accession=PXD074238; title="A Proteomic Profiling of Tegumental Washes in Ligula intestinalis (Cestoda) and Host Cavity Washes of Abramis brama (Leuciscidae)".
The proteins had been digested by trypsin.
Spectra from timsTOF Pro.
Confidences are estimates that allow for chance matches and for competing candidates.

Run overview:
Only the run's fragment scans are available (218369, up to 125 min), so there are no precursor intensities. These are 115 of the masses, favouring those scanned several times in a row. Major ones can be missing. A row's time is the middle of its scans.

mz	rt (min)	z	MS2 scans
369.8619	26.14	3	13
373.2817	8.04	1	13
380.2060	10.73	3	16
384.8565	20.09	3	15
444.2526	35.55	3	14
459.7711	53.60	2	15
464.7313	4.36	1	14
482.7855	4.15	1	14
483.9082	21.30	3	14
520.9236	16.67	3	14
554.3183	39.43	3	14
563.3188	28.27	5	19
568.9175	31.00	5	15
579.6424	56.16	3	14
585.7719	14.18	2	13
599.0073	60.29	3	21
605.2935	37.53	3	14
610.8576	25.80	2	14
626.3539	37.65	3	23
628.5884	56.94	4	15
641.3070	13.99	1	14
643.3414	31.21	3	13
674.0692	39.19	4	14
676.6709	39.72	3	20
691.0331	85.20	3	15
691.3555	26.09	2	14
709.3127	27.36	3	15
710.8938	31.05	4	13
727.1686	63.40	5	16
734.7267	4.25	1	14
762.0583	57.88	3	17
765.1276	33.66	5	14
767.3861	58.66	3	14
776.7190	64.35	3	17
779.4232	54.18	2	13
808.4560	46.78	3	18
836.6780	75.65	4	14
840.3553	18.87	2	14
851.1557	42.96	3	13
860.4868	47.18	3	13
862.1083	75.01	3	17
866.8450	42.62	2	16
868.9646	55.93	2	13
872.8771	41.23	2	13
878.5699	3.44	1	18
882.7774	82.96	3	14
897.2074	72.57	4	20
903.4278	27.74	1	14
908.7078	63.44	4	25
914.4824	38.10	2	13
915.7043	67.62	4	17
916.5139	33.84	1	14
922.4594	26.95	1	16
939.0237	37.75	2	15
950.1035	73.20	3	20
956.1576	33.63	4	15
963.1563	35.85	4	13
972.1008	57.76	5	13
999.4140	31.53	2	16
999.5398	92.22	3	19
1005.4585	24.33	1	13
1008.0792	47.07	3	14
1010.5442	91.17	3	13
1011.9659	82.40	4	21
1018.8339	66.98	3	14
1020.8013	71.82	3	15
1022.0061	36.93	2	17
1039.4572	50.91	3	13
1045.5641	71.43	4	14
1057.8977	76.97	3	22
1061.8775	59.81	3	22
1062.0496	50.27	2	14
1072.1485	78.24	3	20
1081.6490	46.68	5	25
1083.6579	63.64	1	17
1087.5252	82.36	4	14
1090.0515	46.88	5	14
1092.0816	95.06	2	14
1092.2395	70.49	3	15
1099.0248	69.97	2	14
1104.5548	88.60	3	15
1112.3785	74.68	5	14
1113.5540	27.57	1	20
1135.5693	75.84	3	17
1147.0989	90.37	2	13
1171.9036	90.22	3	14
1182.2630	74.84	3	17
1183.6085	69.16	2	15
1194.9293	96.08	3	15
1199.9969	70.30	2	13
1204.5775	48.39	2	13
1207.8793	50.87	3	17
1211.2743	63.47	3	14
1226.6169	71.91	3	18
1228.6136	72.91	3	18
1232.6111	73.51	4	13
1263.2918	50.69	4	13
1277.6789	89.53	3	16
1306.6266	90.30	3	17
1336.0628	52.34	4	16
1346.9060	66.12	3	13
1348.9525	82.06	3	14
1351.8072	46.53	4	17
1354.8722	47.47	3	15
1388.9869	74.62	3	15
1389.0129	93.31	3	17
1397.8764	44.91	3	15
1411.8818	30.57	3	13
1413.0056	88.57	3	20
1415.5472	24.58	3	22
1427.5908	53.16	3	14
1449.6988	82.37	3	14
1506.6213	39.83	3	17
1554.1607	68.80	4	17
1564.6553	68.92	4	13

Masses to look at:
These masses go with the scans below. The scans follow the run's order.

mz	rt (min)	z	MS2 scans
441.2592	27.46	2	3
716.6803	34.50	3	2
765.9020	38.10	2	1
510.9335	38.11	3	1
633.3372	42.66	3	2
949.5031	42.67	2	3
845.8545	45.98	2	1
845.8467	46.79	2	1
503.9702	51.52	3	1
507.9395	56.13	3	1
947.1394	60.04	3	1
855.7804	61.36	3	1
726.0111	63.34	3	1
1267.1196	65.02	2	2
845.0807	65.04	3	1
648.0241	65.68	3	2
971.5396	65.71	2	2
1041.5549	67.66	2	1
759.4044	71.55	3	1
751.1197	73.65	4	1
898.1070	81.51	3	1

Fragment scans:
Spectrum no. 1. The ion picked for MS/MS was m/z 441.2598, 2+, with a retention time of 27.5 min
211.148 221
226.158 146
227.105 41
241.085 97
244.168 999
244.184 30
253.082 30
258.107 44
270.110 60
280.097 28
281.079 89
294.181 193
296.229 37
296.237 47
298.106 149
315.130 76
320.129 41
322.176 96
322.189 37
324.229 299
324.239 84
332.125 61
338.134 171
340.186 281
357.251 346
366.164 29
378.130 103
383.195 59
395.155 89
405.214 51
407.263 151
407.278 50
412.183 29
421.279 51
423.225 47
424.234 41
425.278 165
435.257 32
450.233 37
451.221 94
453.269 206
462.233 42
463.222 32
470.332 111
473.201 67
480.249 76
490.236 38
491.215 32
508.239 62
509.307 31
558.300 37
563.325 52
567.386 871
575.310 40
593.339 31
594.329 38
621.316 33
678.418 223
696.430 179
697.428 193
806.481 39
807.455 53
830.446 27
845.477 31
Assigned peaks:
y2 244.168
y5 567.386
y3 357.251
internal PLI 324.229
internal EPL 340.186
y6-H2O 678.418
internal EPLI 453.269
y6 696.430
b3-NH3 298.106
y4 470.332
internal EPL-H2O 322.176
b4-NH3 395.155
b3 315.130
b5-NH3 508.239
y7-NH3 807.455
internal PLIP 421.279
internal QE 258.107
internal EP 227.105
y7-H2O 806.481
b6-NH3 621.316
b4 412.183
Candidate peptides:
1. GQEPLIPK (very strong, 99%)

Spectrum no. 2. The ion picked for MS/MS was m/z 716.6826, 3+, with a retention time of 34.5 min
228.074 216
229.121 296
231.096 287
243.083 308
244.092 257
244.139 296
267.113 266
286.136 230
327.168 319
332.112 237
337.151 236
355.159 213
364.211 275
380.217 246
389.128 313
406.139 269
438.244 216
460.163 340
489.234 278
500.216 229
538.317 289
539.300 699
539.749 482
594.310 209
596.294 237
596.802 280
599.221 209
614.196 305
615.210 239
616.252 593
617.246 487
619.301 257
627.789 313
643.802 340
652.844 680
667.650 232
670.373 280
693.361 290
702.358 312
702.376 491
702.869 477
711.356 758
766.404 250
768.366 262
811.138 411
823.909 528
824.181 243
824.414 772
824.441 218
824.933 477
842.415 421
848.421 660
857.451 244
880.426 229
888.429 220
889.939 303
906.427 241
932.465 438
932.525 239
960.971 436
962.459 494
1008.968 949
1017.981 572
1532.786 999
Assigned peaks:
y19-H2O++ 1008.968
y15++ isotope 824.414
y7 711.356
y5 539.300
y12++ 652.844
y8 848.421
y19++ 1017.981
y15++ 823.909
y13++ 702.376
b6 617.246
y10++ 539.749
b2 229.121
y13-H2O++ 693.361
y9++ 489.234
y14++ 766.404
internal SED 332.112
y11++ 596.294
b3 286.136
y16++ 888.429
b4-H2O 355.159
b6-H2O 599.221
Candidate peptides:
1. LDGSEDQVLITEHGDLGHGR (very strong, 99%)

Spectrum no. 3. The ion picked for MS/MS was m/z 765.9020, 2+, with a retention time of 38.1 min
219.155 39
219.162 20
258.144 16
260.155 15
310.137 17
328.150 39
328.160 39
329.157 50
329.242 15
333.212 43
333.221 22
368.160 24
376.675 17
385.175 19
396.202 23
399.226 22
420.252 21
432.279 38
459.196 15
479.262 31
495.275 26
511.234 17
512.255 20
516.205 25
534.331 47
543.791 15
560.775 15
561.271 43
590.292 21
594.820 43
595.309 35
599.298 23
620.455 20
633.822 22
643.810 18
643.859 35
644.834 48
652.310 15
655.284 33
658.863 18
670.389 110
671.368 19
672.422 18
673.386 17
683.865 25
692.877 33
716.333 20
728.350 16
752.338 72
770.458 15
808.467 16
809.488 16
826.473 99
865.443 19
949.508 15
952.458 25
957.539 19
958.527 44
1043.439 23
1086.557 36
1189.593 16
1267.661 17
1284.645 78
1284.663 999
Assigned peaks:
y12 1284.663
y6 670.389
y8 826.473
y3 333.212
internal PTE 328.150
y4 432.279
y10 1086.557
y9++ 479.262
y13-NH3++ 683.865
y12-H2O++ 633.822
internal PTE-H2O 310.137
y8-H2O 808.467
y10++ 543.791
Candidate peptides:
1. FVPTEMGVHTVSVK (very strong, 99%)

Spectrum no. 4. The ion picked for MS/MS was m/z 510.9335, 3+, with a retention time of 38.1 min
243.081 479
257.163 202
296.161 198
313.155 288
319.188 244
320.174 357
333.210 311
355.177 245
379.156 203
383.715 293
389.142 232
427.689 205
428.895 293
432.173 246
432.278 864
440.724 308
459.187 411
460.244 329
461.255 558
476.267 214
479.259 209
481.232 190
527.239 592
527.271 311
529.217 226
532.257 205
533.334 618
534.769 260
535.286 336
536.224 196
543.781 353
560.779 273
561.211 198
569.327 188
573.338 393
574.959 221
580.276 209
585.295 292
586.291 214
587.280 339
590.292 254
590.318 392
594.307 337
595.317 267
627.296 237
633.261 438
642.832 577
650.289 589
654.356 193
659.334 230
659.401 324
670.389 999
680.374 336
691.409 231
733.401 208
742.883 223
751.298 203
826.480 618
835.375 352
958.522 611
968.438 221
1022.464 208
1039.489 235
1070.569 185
The same neutral mass as scan 3, in a different charge state and at about the same time. Recurring here: scan 3's y3, y4, y6, y8, y9++ and y10++.
Assigned peaks:
y6 670.389
y4 432.278
y5 533.334
y8 826.480
y12++ 642.832
internal PTEM 459.187
y10++ 543.781
y11++ 594.307
y3 333.210
y11-H2O++ 585.295
y10-H2O++ 534.769
y9++ 479.259
Candidate peptides:
1. FVPTEMGVHTVSVK (very strong, 99%)

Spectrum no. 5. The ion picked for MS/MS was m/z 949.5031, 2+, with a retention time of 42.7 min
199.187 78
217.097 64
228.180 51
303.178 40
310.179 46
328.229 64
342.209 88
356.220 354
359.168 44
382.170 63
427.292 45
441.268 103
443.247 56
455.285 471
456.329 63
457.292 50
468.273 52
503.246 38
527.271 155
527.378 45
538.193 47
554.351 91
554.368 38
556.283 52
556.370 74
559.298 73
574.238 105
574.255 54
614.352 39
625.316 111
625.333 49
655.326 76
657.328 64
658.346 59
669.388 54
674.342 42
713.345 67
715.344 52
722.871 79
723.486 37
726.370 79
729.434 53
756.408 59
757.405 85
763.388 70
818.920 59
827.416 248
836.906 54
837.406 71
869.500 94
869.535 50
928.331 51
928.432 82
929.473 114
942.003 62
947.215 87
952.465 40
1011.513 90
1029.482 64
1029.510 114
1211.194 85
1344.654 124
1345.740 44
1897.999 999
Assigned peaks:
precursor 1897.999
b4 455.285
b3 356.220
y7 827.416
y4 527.271
y12 1344.654
y9 1029.510
b8 869.500
b5 554.351
y9-H2O 1011.513
y6 726.370
y5 655.326
y14-NH3++ 763.388
y13-H2O++ 713.345
a3 328.229
b7 756.408
b6 669.388
a4 427.292
y2 303.178
Candidate peptides:
1. IIEVVDSITTTAQSHQR (very strong, 99%)

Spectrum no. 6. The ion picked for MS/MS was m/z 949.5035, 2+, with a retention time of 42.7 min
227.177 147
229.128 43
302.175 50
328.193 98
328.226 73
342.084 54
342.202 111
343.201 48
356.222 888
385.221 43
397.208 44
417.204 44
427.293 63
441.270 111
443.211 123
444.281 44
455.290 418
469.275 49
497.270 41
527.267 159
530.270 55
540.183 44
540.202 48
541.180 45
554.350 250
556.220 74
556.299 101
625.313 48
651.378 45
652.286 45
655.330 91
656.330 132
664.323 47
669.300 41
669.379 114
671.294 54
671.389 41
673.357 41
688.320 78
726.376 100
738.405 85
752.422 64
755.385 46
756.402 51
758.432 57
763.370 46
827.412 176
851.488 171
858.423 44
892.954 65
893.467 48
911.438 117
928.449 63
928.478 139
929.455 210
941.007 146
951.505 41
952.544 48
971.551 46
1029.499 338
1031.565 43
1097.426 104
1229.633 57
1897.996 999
Same precursor as scan 5 and at about the same time. The peaks in common include scan 5's b5, b6, b7, y4, y5, y6, y7 and y9.
Assigned peaks:
precursor 1897.996
b3 356.222
b4 455.290
y9 1029.499
b5 554.350
y7 827.412
b8-H2O 851.488
y4 527.267
b2 227.177
precursor-NH3++ 941.007
internal EVVD 443.211
y8-NH3 911.438
b6 669.379
internal IEV 342.202
internal IEVV 441.270
y6 726.376
y5 655.330
b7-H2O 738.405
a3 328.226
y16++ 892.954
y8 928.449
a4 427.293
y11 1229.633
b7 756.402
b9-H2O 952.544
y12-NH3++ 664.323
y14-NH3++ 763.370
b6-H2O 651.378
Candidate peptides:
1. IIEVVDSITTTAQSHQR (very strong, 99%)

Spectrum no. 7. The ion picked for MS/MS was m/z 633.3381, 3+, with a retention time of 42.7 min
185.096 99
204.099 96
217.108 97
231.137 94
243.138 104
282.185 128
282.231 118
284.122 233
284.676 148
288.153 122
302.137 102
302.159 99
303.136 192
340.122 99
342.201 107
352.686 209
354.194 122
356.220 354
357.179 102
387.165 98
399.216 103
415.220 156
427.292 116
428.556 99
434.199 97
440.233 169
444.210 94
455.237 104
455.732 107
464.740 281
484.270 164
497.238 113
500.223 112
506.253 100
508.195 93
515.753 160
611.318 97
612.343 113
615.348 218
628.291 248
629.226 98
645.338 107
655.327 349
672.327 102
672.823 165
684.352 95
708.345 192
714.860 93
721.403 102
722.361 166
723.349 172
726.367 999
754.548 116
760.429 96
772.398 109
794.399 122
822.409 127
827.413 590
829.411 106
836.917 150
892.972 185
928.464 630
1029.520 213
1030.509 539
The same neutral mass as scan 6, in a different charge state and at about the same time. The peaks in common include that scan's b3, y5, y6, y7, y8, y9 and y16++.
Assigned peaks:
y6 726.367
y8 928.464
y7 827.413
b3 356.220
y5 655.327
y8++ 464.740
y9 1029.520
y6-H2O 708.345
y16++ 892.972
y3 440.233
y13++ 722.361
y12++ 672.823
internal VDSI 415.220
internal IEV 342.201
y8-H2O++ 455.732
internal VDS 302.137
y9-H2O++ 506.253
Candidate peptides:
1. IIEVVDSITTTAQSHQR (very strong, 99%)

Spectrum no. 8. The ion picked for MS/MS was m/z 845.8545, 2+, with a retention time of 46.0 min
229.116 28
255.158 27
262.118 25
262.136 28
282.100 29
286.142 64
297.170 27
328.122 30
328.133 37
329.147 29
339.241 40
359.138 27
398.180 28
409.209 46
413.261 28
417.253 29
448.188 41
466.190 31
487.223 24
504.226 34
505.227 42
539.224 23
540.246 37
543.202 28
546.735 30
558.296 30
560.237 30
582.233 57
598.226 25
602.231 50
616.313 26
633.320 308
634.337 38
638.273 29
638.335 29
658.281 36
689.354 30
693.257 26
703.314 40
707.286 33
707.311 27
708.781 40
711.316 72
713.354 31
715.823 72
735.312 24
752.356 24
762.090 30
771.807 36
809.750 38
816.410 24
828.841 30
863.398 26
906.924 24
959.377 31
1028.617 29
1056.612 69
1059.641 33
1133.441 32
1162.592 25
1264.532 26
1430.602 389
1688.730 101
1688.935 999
Assigned peaks:
y12 1430.602
b6-NH3 582.233
y3 409.209
y5 703.314
y4 540.246
y11-H2O++ 658.281
y12-NH3++ 707.286
b11-NH3 1133.441
b7-H2O 638.273
y2 262.136
Candidate peptides:
1. MGAPQNGMAEYMFDK via the M+1 peak (moderate, 80%)
2. something unlisted (very weak, 20%)

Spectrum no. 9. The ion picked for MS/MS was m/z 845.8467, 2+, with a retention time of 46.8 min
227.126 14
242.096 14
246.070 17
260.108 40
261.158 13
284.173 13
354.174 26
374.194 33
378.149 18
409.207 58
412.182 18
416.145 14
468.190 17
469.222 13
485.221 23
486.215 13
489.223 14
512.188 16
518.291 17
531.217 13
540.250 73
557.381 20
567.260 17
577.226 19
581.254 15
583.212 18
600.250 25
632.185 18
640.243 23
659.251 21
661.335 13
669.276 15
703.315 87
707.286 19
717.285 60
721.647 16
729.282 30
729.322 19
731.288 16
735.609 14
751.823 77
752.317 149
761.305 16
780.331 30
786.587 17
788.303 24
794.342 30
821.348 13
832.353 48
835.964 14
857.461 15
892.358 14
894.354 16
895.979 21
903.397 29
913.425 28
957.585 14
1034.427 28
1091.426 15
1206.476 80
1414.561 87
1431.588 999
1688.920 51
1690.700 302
Assigned peaks:
y12 1431.588
precursor 1690.700
y5 703.315
y12-NH3 1414.561
y10 1206.476
y13++ 751.823
y4 540.250
y3 409.207
y6 832.353
b3 260.108
y14++ 780.331
y7 903.397
y8 1034.427
b6 600.250
b8 788.303
b5 485.221
b7-NH3 640.243
y11-NH3++ 659.251
y12-H2O++ 707.286
b6-NH3 583.212
internal APQN[Deamidated] 412.182
b5-NH3 468.190
b3-H2O 242.096
Candidate peptides:
1. MGAPQN[Deamidated]GMAEYMFDK (very strong, 98%)

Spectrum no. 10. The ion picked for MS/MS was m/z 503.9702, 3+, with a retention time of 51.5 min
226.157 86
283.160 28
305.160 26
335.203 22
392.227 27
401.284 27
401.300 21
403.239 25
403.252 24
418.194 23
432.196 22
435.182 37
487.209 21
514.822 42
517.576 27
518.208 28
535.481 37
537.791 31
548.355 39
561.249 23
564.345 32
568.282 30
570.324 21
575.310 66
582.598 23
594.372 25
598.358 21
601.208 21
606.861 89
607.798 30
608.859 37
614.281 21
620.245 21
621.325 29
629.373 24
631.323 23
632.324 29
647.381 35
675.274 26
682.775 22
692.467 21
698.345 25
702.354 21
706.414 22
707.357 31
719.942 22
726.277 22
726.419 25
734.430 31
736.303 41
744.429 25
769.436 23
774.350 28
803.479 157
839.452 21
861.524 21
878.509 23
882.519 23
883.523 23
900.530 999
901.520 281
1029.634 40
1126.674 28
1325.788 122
Assigned peaks:
y8 900.530
y7 803.479
y12 1325.788
y11++ 606.861
y9++ 514.822
y4 548.355
y3 401.284
y8-H2O 882.519
y8-H2O isotope 883.523
y13++ 719.942
y6 706.414
b9 861.524
Candidate peptides:
1. AILSPKPPGTFLLR (very strong, 99%)

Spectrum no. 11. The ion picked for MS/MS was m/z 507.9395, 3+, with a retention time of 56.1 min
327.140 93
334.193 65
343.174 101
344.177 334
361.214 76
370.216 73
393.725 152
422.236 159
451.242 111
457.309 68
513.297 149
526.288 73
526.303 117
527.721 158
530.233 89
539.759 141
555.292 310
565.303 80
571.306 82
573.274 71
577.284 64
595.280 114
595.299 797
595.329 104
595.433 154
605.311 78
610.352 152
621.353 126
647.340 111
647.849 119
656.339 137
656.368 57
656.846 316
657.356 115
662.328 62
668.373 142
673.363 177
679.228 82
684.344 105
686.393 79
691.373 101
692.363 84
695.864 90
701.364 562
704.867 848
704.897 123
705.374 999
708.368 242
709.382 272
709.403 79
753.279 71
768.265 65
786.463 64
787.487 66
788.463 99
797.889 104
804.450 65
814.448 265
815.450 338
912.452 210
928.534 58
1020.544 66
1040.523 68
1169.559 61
Assigned peaks: nothing assigned
Candidate peptides: no confident match

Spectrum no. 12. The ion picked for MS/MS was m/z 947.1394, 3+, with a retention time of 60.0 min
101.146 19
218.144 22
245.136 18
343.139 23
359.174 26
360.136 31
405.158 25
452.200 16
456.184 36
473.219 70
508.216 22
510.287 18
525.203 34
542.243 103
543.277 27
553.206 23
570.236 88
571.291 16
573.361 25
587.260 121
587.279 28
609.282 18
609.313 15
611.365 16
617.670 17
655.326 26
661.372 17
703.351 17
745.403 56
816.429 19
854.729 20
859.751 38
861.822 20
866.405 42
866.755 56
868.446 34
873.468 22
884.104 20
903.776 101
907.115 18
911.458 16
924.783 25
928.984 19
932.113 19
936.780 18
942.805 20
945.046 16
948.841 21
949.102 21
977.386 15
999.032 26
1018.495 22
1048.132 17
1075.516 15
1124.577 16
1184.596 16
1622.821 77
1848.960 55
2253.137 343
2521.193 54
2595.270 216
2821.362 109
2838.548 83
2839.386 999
Assigned peaks:
precursor 2839.386
y20 2253.137
y24 2595.270
b6 587.260
b6-NH3 570.236
y15 1622.821
b5 473.219
y7 745.403
y17 1848.960
y23-NH3 2521.193
b5-NH3 456.184
y16++ 868.446
b4 359.174
y12++ 655.326
y5 573.361
internal PC[Carbamidomethyl]F 405.158
internal GGNN 343.139
y8 873.468
b2 245.136
y13-NH3++ 703.351
y10 1124.577
Candidate peptides:
1. MIGGNNPC[Carbamidomethyl]FIIAEIGQNHQGDIEIAK (strong, 90%)

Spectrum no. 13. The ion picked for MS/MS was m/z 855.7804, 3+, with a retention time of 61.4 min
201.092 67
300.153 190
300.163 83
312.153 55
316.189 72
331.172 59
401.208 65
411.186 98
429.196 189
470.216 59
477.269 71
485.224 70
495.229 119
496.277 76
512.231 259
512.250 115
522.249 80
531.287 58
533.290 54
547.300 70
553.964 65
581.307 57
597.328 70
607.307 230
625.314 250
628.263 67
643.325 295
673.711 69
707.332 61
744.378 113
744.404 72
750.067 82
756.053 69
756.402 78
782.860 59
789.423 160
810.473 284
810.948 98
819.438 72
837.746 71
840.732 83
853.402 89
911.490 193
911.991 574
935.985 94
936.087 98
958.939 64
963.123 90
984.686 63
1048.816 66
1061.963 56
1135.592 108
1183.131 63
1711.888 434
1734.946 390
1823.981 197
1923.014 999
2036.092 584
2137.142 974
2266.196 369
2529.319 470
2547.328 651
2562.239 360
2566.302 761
Assigned peaks:
y17 1923.014
y19 2137.142
y18 2036.092
y15 1734.946
y20 2266.196
b6 643.325
y14++ 810.473
b5-H2O 512.231
b6-H2O 625.314
y16++ 911.490
b3 300.153
b4 429.196
b7 744.378
b4-H2O 411.186
y5 547.300
y21++ 1183.131
Candidate peptides:
1. EAVETLTSDPLYYRPVAIALDTK (strong, 90%)

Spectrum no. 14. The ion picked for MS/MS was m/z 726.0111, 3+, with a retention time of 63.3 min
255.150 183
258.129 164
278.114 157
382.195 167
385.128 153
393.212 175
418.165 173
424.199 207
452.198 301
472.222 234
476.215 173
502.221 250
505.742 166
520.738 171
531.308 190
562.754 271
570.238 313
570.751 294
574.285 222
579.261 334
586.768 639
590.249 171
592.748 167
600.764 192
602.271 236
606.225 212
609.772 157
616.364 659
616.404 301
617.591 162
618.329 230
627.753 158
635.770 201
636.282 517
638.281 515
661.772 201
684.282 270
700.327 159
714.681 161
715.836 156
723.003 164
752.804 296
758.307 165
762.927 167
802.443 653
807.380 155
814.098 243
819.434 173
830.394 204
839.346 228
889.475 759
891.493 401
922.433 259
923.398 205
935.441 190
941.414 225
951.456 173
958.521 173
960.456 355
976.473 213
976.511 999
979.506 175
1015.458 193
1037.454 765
Assigned peaks: nothing assigned
Candidate peptides: unassigned

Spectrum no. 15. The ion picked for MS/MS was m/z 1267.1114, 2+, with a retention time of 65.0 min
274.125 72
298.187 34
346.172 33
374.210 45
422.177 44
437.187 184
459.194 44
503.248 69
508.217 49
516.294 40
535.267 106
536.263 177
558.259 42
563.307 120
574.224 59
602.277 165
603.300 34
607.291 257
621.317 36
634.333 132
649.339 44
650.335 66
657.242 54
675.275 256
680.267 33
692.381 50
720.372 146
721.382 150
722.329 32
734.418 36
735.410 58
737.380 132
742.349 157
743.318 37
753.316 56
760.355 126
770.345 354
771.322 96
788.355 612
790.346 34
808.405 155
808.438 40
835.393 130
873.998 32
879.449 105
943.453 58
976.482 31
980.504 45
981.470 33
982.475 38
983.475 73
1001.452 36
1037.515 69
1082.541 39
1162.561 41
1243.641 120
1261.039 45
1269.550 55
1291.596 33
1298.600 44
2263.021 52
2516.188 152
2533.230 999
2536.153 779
Assigned peaks:
precursor 2533.230
b7 788.355
b7-H2O 770.345
b6 675.275
y5 634.333
a7 760.355
y11 1243.641
y4 535.267
b7-NH3 771.322
internal PIYE 503.248
b5 574.224
y17++ 980.504
y3 422.177
b4 459.194
b9-NH3 isotope 982.475
b9-NH3 981.470
y8 976.482
Candidate peptides:
1. AWNSDTLPIYEPGLNEVVLSC[Carbamidomethyl]R (strong, 90%)

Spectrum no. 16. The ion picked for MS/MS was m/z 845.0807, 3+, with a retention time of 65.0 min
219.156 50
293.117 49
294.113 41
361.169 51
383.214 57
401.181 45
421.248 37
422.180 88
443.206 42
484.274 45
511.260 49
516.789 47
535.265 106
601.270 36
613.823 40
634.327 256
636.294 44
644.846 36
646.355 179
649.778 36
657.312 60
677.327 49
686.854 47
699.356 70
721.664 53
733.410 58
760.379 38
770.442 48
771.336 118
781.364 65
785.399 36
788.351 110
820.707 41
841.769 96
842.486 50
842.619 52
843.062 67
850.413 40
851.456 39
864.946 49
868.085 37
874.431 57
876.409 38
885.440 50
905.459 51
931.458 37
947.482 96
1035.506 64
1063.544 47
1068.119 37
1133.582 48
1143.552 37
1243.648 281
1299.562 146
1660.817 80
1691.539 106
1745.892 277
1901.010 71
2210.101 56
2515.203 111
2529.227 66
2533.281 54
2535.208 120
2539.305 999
The same neutral mass as scan 15, at another charge and at about the same time. Shared peaks include scan 15's b7, y3, y4, y5 and y11.
Assigned peaks:
y11 1243.648
y15 1745.892
y5 634.327
b7-NH3 771.336
b7 788.351
y4 535.265
y3 422.180
y6 733.410
y15-NH3++ 864.946
y12++ 686.854
y11-NH3++ 613.823
b10-H2O 1143.552
Candidate peptides:
1. AWNSDTLPIYEPGLNEVVLSC[Carbamidomethyl]R (strong, 90%)

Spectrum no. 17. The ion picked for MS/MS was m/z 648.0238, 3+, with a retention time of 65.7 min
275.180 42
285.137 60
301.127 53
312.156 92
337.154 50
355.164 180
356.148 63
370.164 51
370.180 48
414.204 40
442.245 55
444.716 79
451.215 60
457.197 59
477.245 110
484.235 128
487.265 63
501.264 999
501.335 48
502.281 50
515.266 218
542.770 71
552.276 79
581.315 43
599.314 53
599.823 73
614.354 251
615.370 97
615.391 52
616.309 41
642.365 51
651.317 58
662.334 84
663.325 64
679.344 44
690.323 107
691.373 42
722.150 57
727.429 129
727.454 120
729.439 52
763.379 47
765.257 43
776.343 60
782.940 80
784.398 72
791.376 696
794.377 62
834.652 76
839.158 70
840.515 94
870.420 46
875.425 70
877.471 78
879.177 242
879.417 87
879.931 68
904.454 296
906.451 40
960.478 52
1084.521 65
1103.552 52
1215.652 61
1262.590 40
Assigned peaks:
y4 501.264
b6 791.376
b7 904.454
y5 614.354
b4 515.266
internal PEQ 355.164
y6 727.429
y4-NH3 484.235
y7 840.515
b5 662.334
y13++ 782.940
b9-H2O++ 542.770
a4 487.265
b10 1215.652
internal HF 285.137
internal YH 301.127
b10-H2O++ 599.314
precursor-NH3+++ 642.365
internal PEQ-H2O 337.154
a6 763.379
Candidate peptides:
1. TLYHFELPTIIIPEQK (very strong, 99%)

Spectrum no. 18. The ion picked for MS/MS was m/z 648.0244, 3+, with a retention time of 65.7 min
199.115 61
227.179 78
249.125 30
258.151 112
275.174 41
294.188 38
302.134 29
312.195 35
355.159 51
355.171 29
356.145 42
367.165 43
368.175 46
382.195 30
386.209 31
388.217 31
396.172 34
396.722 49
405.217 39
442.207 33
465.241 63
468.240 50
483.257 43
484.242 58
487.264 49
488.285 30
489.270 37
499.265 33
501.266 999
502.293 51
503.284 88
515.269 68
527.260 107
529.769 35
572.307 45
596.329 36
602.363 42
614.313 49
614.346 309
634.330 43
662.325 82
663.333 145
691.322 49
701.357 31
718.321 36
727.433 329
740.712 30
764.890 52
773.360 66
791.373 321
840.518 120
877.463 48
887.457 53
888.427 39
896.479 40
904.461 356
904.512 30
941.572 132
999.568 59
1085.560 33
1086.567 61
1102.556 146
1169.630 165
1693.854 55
Same precursor as scan 17 and at about the same time. Recurring here: that scan's b4, b5, b6, b7, y4, y5, y6 and y7.
Assigned peaks:
y4 501.266
b7 904.461
y6 727.433
b6 791.373
y5 614.346
b9 1102.556
y8 941.572
y7 840.518
internal HFEL 527.260
b5 662.325
b4 515.269
b6-H2O 773.360
y4-NH3 484.242
internal PEQ 355.159
a4 487.264
y4-H2O 483.257
a5 634.330
y2 275.174
y5-H2O 596.329
y3-H2O 386.209
b4-H2O++ 249.125
Candidate peptides:
1. TLYHFELPTIIIPEQK (very strong, 99%)

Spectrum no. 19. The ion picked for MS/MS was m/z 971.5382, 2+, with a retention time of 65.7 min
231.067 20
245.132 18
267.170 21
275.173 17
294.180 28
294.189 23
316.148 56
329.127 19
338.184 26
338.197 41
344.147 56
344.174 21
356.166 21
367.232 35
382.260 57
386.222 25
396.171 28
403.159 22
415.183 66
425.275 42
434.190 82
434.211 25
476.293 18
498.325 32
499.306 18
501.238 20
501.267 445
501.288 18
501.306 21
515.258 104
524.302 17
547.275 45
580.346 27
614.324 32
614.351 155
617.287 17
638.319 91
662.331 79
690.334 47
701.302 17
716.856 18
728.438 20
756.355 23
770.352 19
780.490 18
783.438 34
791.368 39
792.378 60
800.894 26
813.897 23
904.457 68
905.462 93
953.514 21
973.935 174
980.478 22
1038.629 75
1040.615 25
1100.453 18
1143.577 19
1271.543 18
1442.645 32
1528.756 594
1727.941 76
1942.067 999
The same neutral mass as scan 18, at another charge and at about the same time. Recurring here: scan 18's b4, b5, b6, b7, y2, y4 and y5.
Assigned peaks:
precursor 1942.067
y4 501.267
y5 614.351
b4 515.258
b5 662.331
y14 1727.941
y9 1038.629
b7 904.457
internal LPTI 425.275
b6 791.368
y2 275.173
Candidate peptides:
1. TLYHFELPTIIIPEQK (very strong, 99%)

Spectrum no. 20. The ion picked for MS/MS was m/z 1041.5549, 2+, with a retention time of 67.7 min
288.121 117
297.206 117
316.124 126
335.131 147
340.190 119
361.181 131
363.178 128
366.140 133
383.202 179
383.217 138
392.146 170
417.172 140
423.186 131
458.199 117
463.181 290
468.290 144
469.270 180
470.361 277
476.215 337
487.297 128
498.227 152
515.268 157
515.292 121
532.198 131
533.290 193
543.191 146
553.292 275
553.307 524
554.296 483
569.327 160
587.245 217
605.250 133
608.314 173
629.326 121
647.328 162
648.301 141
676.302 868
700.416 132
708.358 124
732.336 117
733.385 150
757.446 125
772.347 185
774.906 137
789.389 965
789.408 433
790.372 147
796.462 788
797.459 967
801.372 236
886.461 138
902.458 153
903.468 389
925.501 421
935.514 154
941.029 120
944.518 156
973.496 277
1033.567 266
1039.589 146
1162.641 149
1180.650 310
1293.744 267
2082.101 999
Assigned peaks:
b7 789.389
b6 676.302
y7 796.462
y8 925.501
b4 476.215
y11 1180.650
internal FDEA 463.181
b9 973.496
y12 1293.744
b5-H2O 587.245
b7-NH3 772.347
internal FDE 392.146
b8 902.458
y11-H2O 1162.641
a6 648.301
b5 605.250
b3 361.181
internal LEP 340.190
b4-H2O 458.199
Candidate peptides:
1. NVFDEAILAALEPPETKPK (very strong, 99%)

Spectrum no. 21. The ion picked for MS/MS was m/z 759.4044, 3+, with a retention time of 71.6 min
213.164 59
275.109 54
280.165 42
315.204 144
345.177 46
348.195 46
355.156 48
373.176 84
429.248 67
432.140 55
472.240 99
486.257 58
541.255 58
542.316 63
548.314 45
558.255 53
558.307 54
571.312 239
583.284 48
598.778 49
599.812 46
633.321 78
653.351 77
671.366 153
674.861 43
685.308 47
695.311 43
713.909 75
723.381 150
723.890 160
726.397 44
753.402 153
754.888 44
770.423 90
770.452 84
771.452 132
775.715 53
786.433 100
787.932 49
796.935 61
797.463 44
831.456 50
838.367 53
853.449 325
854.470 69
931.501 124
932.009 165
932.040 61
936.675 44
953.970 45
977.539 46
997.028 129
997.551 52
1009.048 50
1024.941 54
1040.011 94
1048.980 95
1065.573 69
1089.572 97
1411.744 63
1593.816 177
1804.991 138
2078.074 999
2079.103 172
Assigned peaks:
b6 571.312
y6 671.366
y7-NH3 753.402
y3 315.204
y7 isotope 771.452
b5 472.240
y7 770.452
y4 429.248
Candidate peptides:
1. VVSEGVLTM[Oxidation]VQETNVELNPAK via the M+3 peak (moderate, 75%)
2. something unlisted (very weak, 25%)

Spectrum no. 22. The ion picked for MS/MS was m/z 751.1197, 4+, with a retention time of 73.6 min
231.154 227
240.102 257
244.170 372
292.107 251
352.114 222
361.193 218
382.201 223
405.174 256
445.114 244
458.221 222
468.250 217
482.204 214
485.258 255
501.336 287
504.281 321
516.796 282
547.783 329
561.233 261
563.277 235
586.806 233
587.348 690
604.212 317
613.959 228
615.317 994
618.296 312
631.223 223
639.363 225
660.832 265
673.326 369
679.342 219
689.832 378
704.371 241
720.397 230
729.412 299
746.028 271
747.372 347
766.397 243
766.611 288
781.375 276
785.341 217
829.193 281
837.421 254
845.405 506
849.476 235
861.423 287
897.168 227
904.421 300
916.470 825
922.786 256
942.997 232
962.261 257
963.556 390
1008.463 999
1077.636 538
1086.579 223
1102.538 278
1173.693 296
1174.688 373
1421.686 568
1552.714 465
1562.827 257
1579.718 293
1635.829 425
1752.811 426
Assigned peaks:
b8 1008.463
y5 615.317
b11++ 689.832
y2 244.170
b6-H2O 747.372
b4 504.281
y14-H2O++ 766.397
y4 468.250
Candidate peptides:
1. FKLDFNQDLQEAMTSM[Oxidation]GLGKLFSHPK via the M+3 peak (very weak, 35%)
2. FKLDFNQDLQEAM[Oxidation]TSMGLGKLFSHPK via the M+3 peak (very weak, 20%)
3. something unlisted (weak, 45%)

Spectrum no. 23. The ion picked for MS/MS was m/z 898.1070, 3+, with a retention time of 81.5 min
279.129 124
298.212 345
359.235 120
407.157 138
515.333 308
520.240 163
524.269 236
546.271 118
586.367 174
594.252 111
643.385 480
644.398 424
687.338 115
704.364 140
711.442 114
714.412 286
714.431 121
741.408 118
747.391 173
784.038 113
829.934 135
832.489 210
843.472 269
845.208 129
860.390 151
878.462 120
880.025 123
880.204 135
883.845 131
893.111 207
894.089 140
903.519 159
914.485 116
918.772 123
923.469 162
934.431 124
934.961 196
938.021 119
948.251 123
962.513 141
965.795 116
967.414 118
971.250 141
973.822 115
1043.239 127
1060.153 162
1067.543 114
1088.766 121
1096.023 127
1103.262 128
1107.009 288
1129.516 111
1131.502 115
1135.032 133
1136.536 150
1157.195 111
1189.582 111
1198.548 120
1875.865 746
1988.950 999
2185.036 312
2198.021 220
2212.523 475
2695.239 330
Assigned peaks:
y16 1988.950
y15 1875.865
b3 298.212
b5-NH3 524.269
internal LENY 520.240
b6 704.364
internal ENY 407.157
y7 967.414
b6-NH3 687.338
Candidate peptides:
1. AILENYISALNSLWHPEC[Carbamidomethyl]FVC[Carbamidomethyl]R (weak, 60%)
2. something unlisted (weak, 40%)

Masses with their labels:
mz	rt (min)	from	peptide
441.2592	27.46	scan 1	GQEPLIPK
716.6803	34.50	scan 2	LDGSEDQVLITEHGDLGHGR
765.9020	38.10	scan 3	FVPTEMGVHTVSVK
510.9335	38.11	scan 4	FVPTEMGVHTVSVK
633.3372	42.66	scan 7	IIEVVDSITTTAQSHQR
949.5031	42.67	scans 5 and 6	IIEVVDSITTTAQSHQR
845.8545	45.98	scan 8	MGAPQNGMAEYMFDK via the M+1 peak (uncertain)
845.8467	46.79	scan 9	MGAPQN[Deamidated]GMAEYMFDK
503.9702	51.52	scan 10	AILSPKPPGTFLLR
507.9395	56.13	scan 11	not assigned
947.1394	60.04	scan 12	MIGGNNPC[Carbamidomethyl]FIIAEIGQNHQGDIEIAK
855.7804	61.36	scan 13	EAVETLTSDPLYYRPVAIALDTK
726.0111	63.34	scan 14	not assigned
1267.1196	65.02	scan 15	AWNSDTLPIYEPGLNEVVLSC[Carbamidomethyl]R
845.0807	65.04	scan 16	AWNSDTLPIYEPGLNEVVLSC[Carbamidomethyl]R
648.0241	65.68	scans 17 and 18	TLYHFELPTIIIPEQK
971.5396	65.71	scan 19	TLYHFELPTIIIPEQK
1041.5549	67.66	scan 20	NVFDEAILAALEPPETKPK
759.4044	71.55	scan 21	VVSEGVLTM[Oxidation]VQETNVELNPAK via the M+3 peak (uncertain)
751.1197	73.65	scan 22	FKLDFNQDLQEAMTSM[Oxidation]GLGKLFSHPK via the M+3 peak (only a guess)
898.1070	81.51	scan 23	AILENYISALNSLWHPEC[Carbamidomethyl]FVC[Carbamidomethyl]R (uncertain)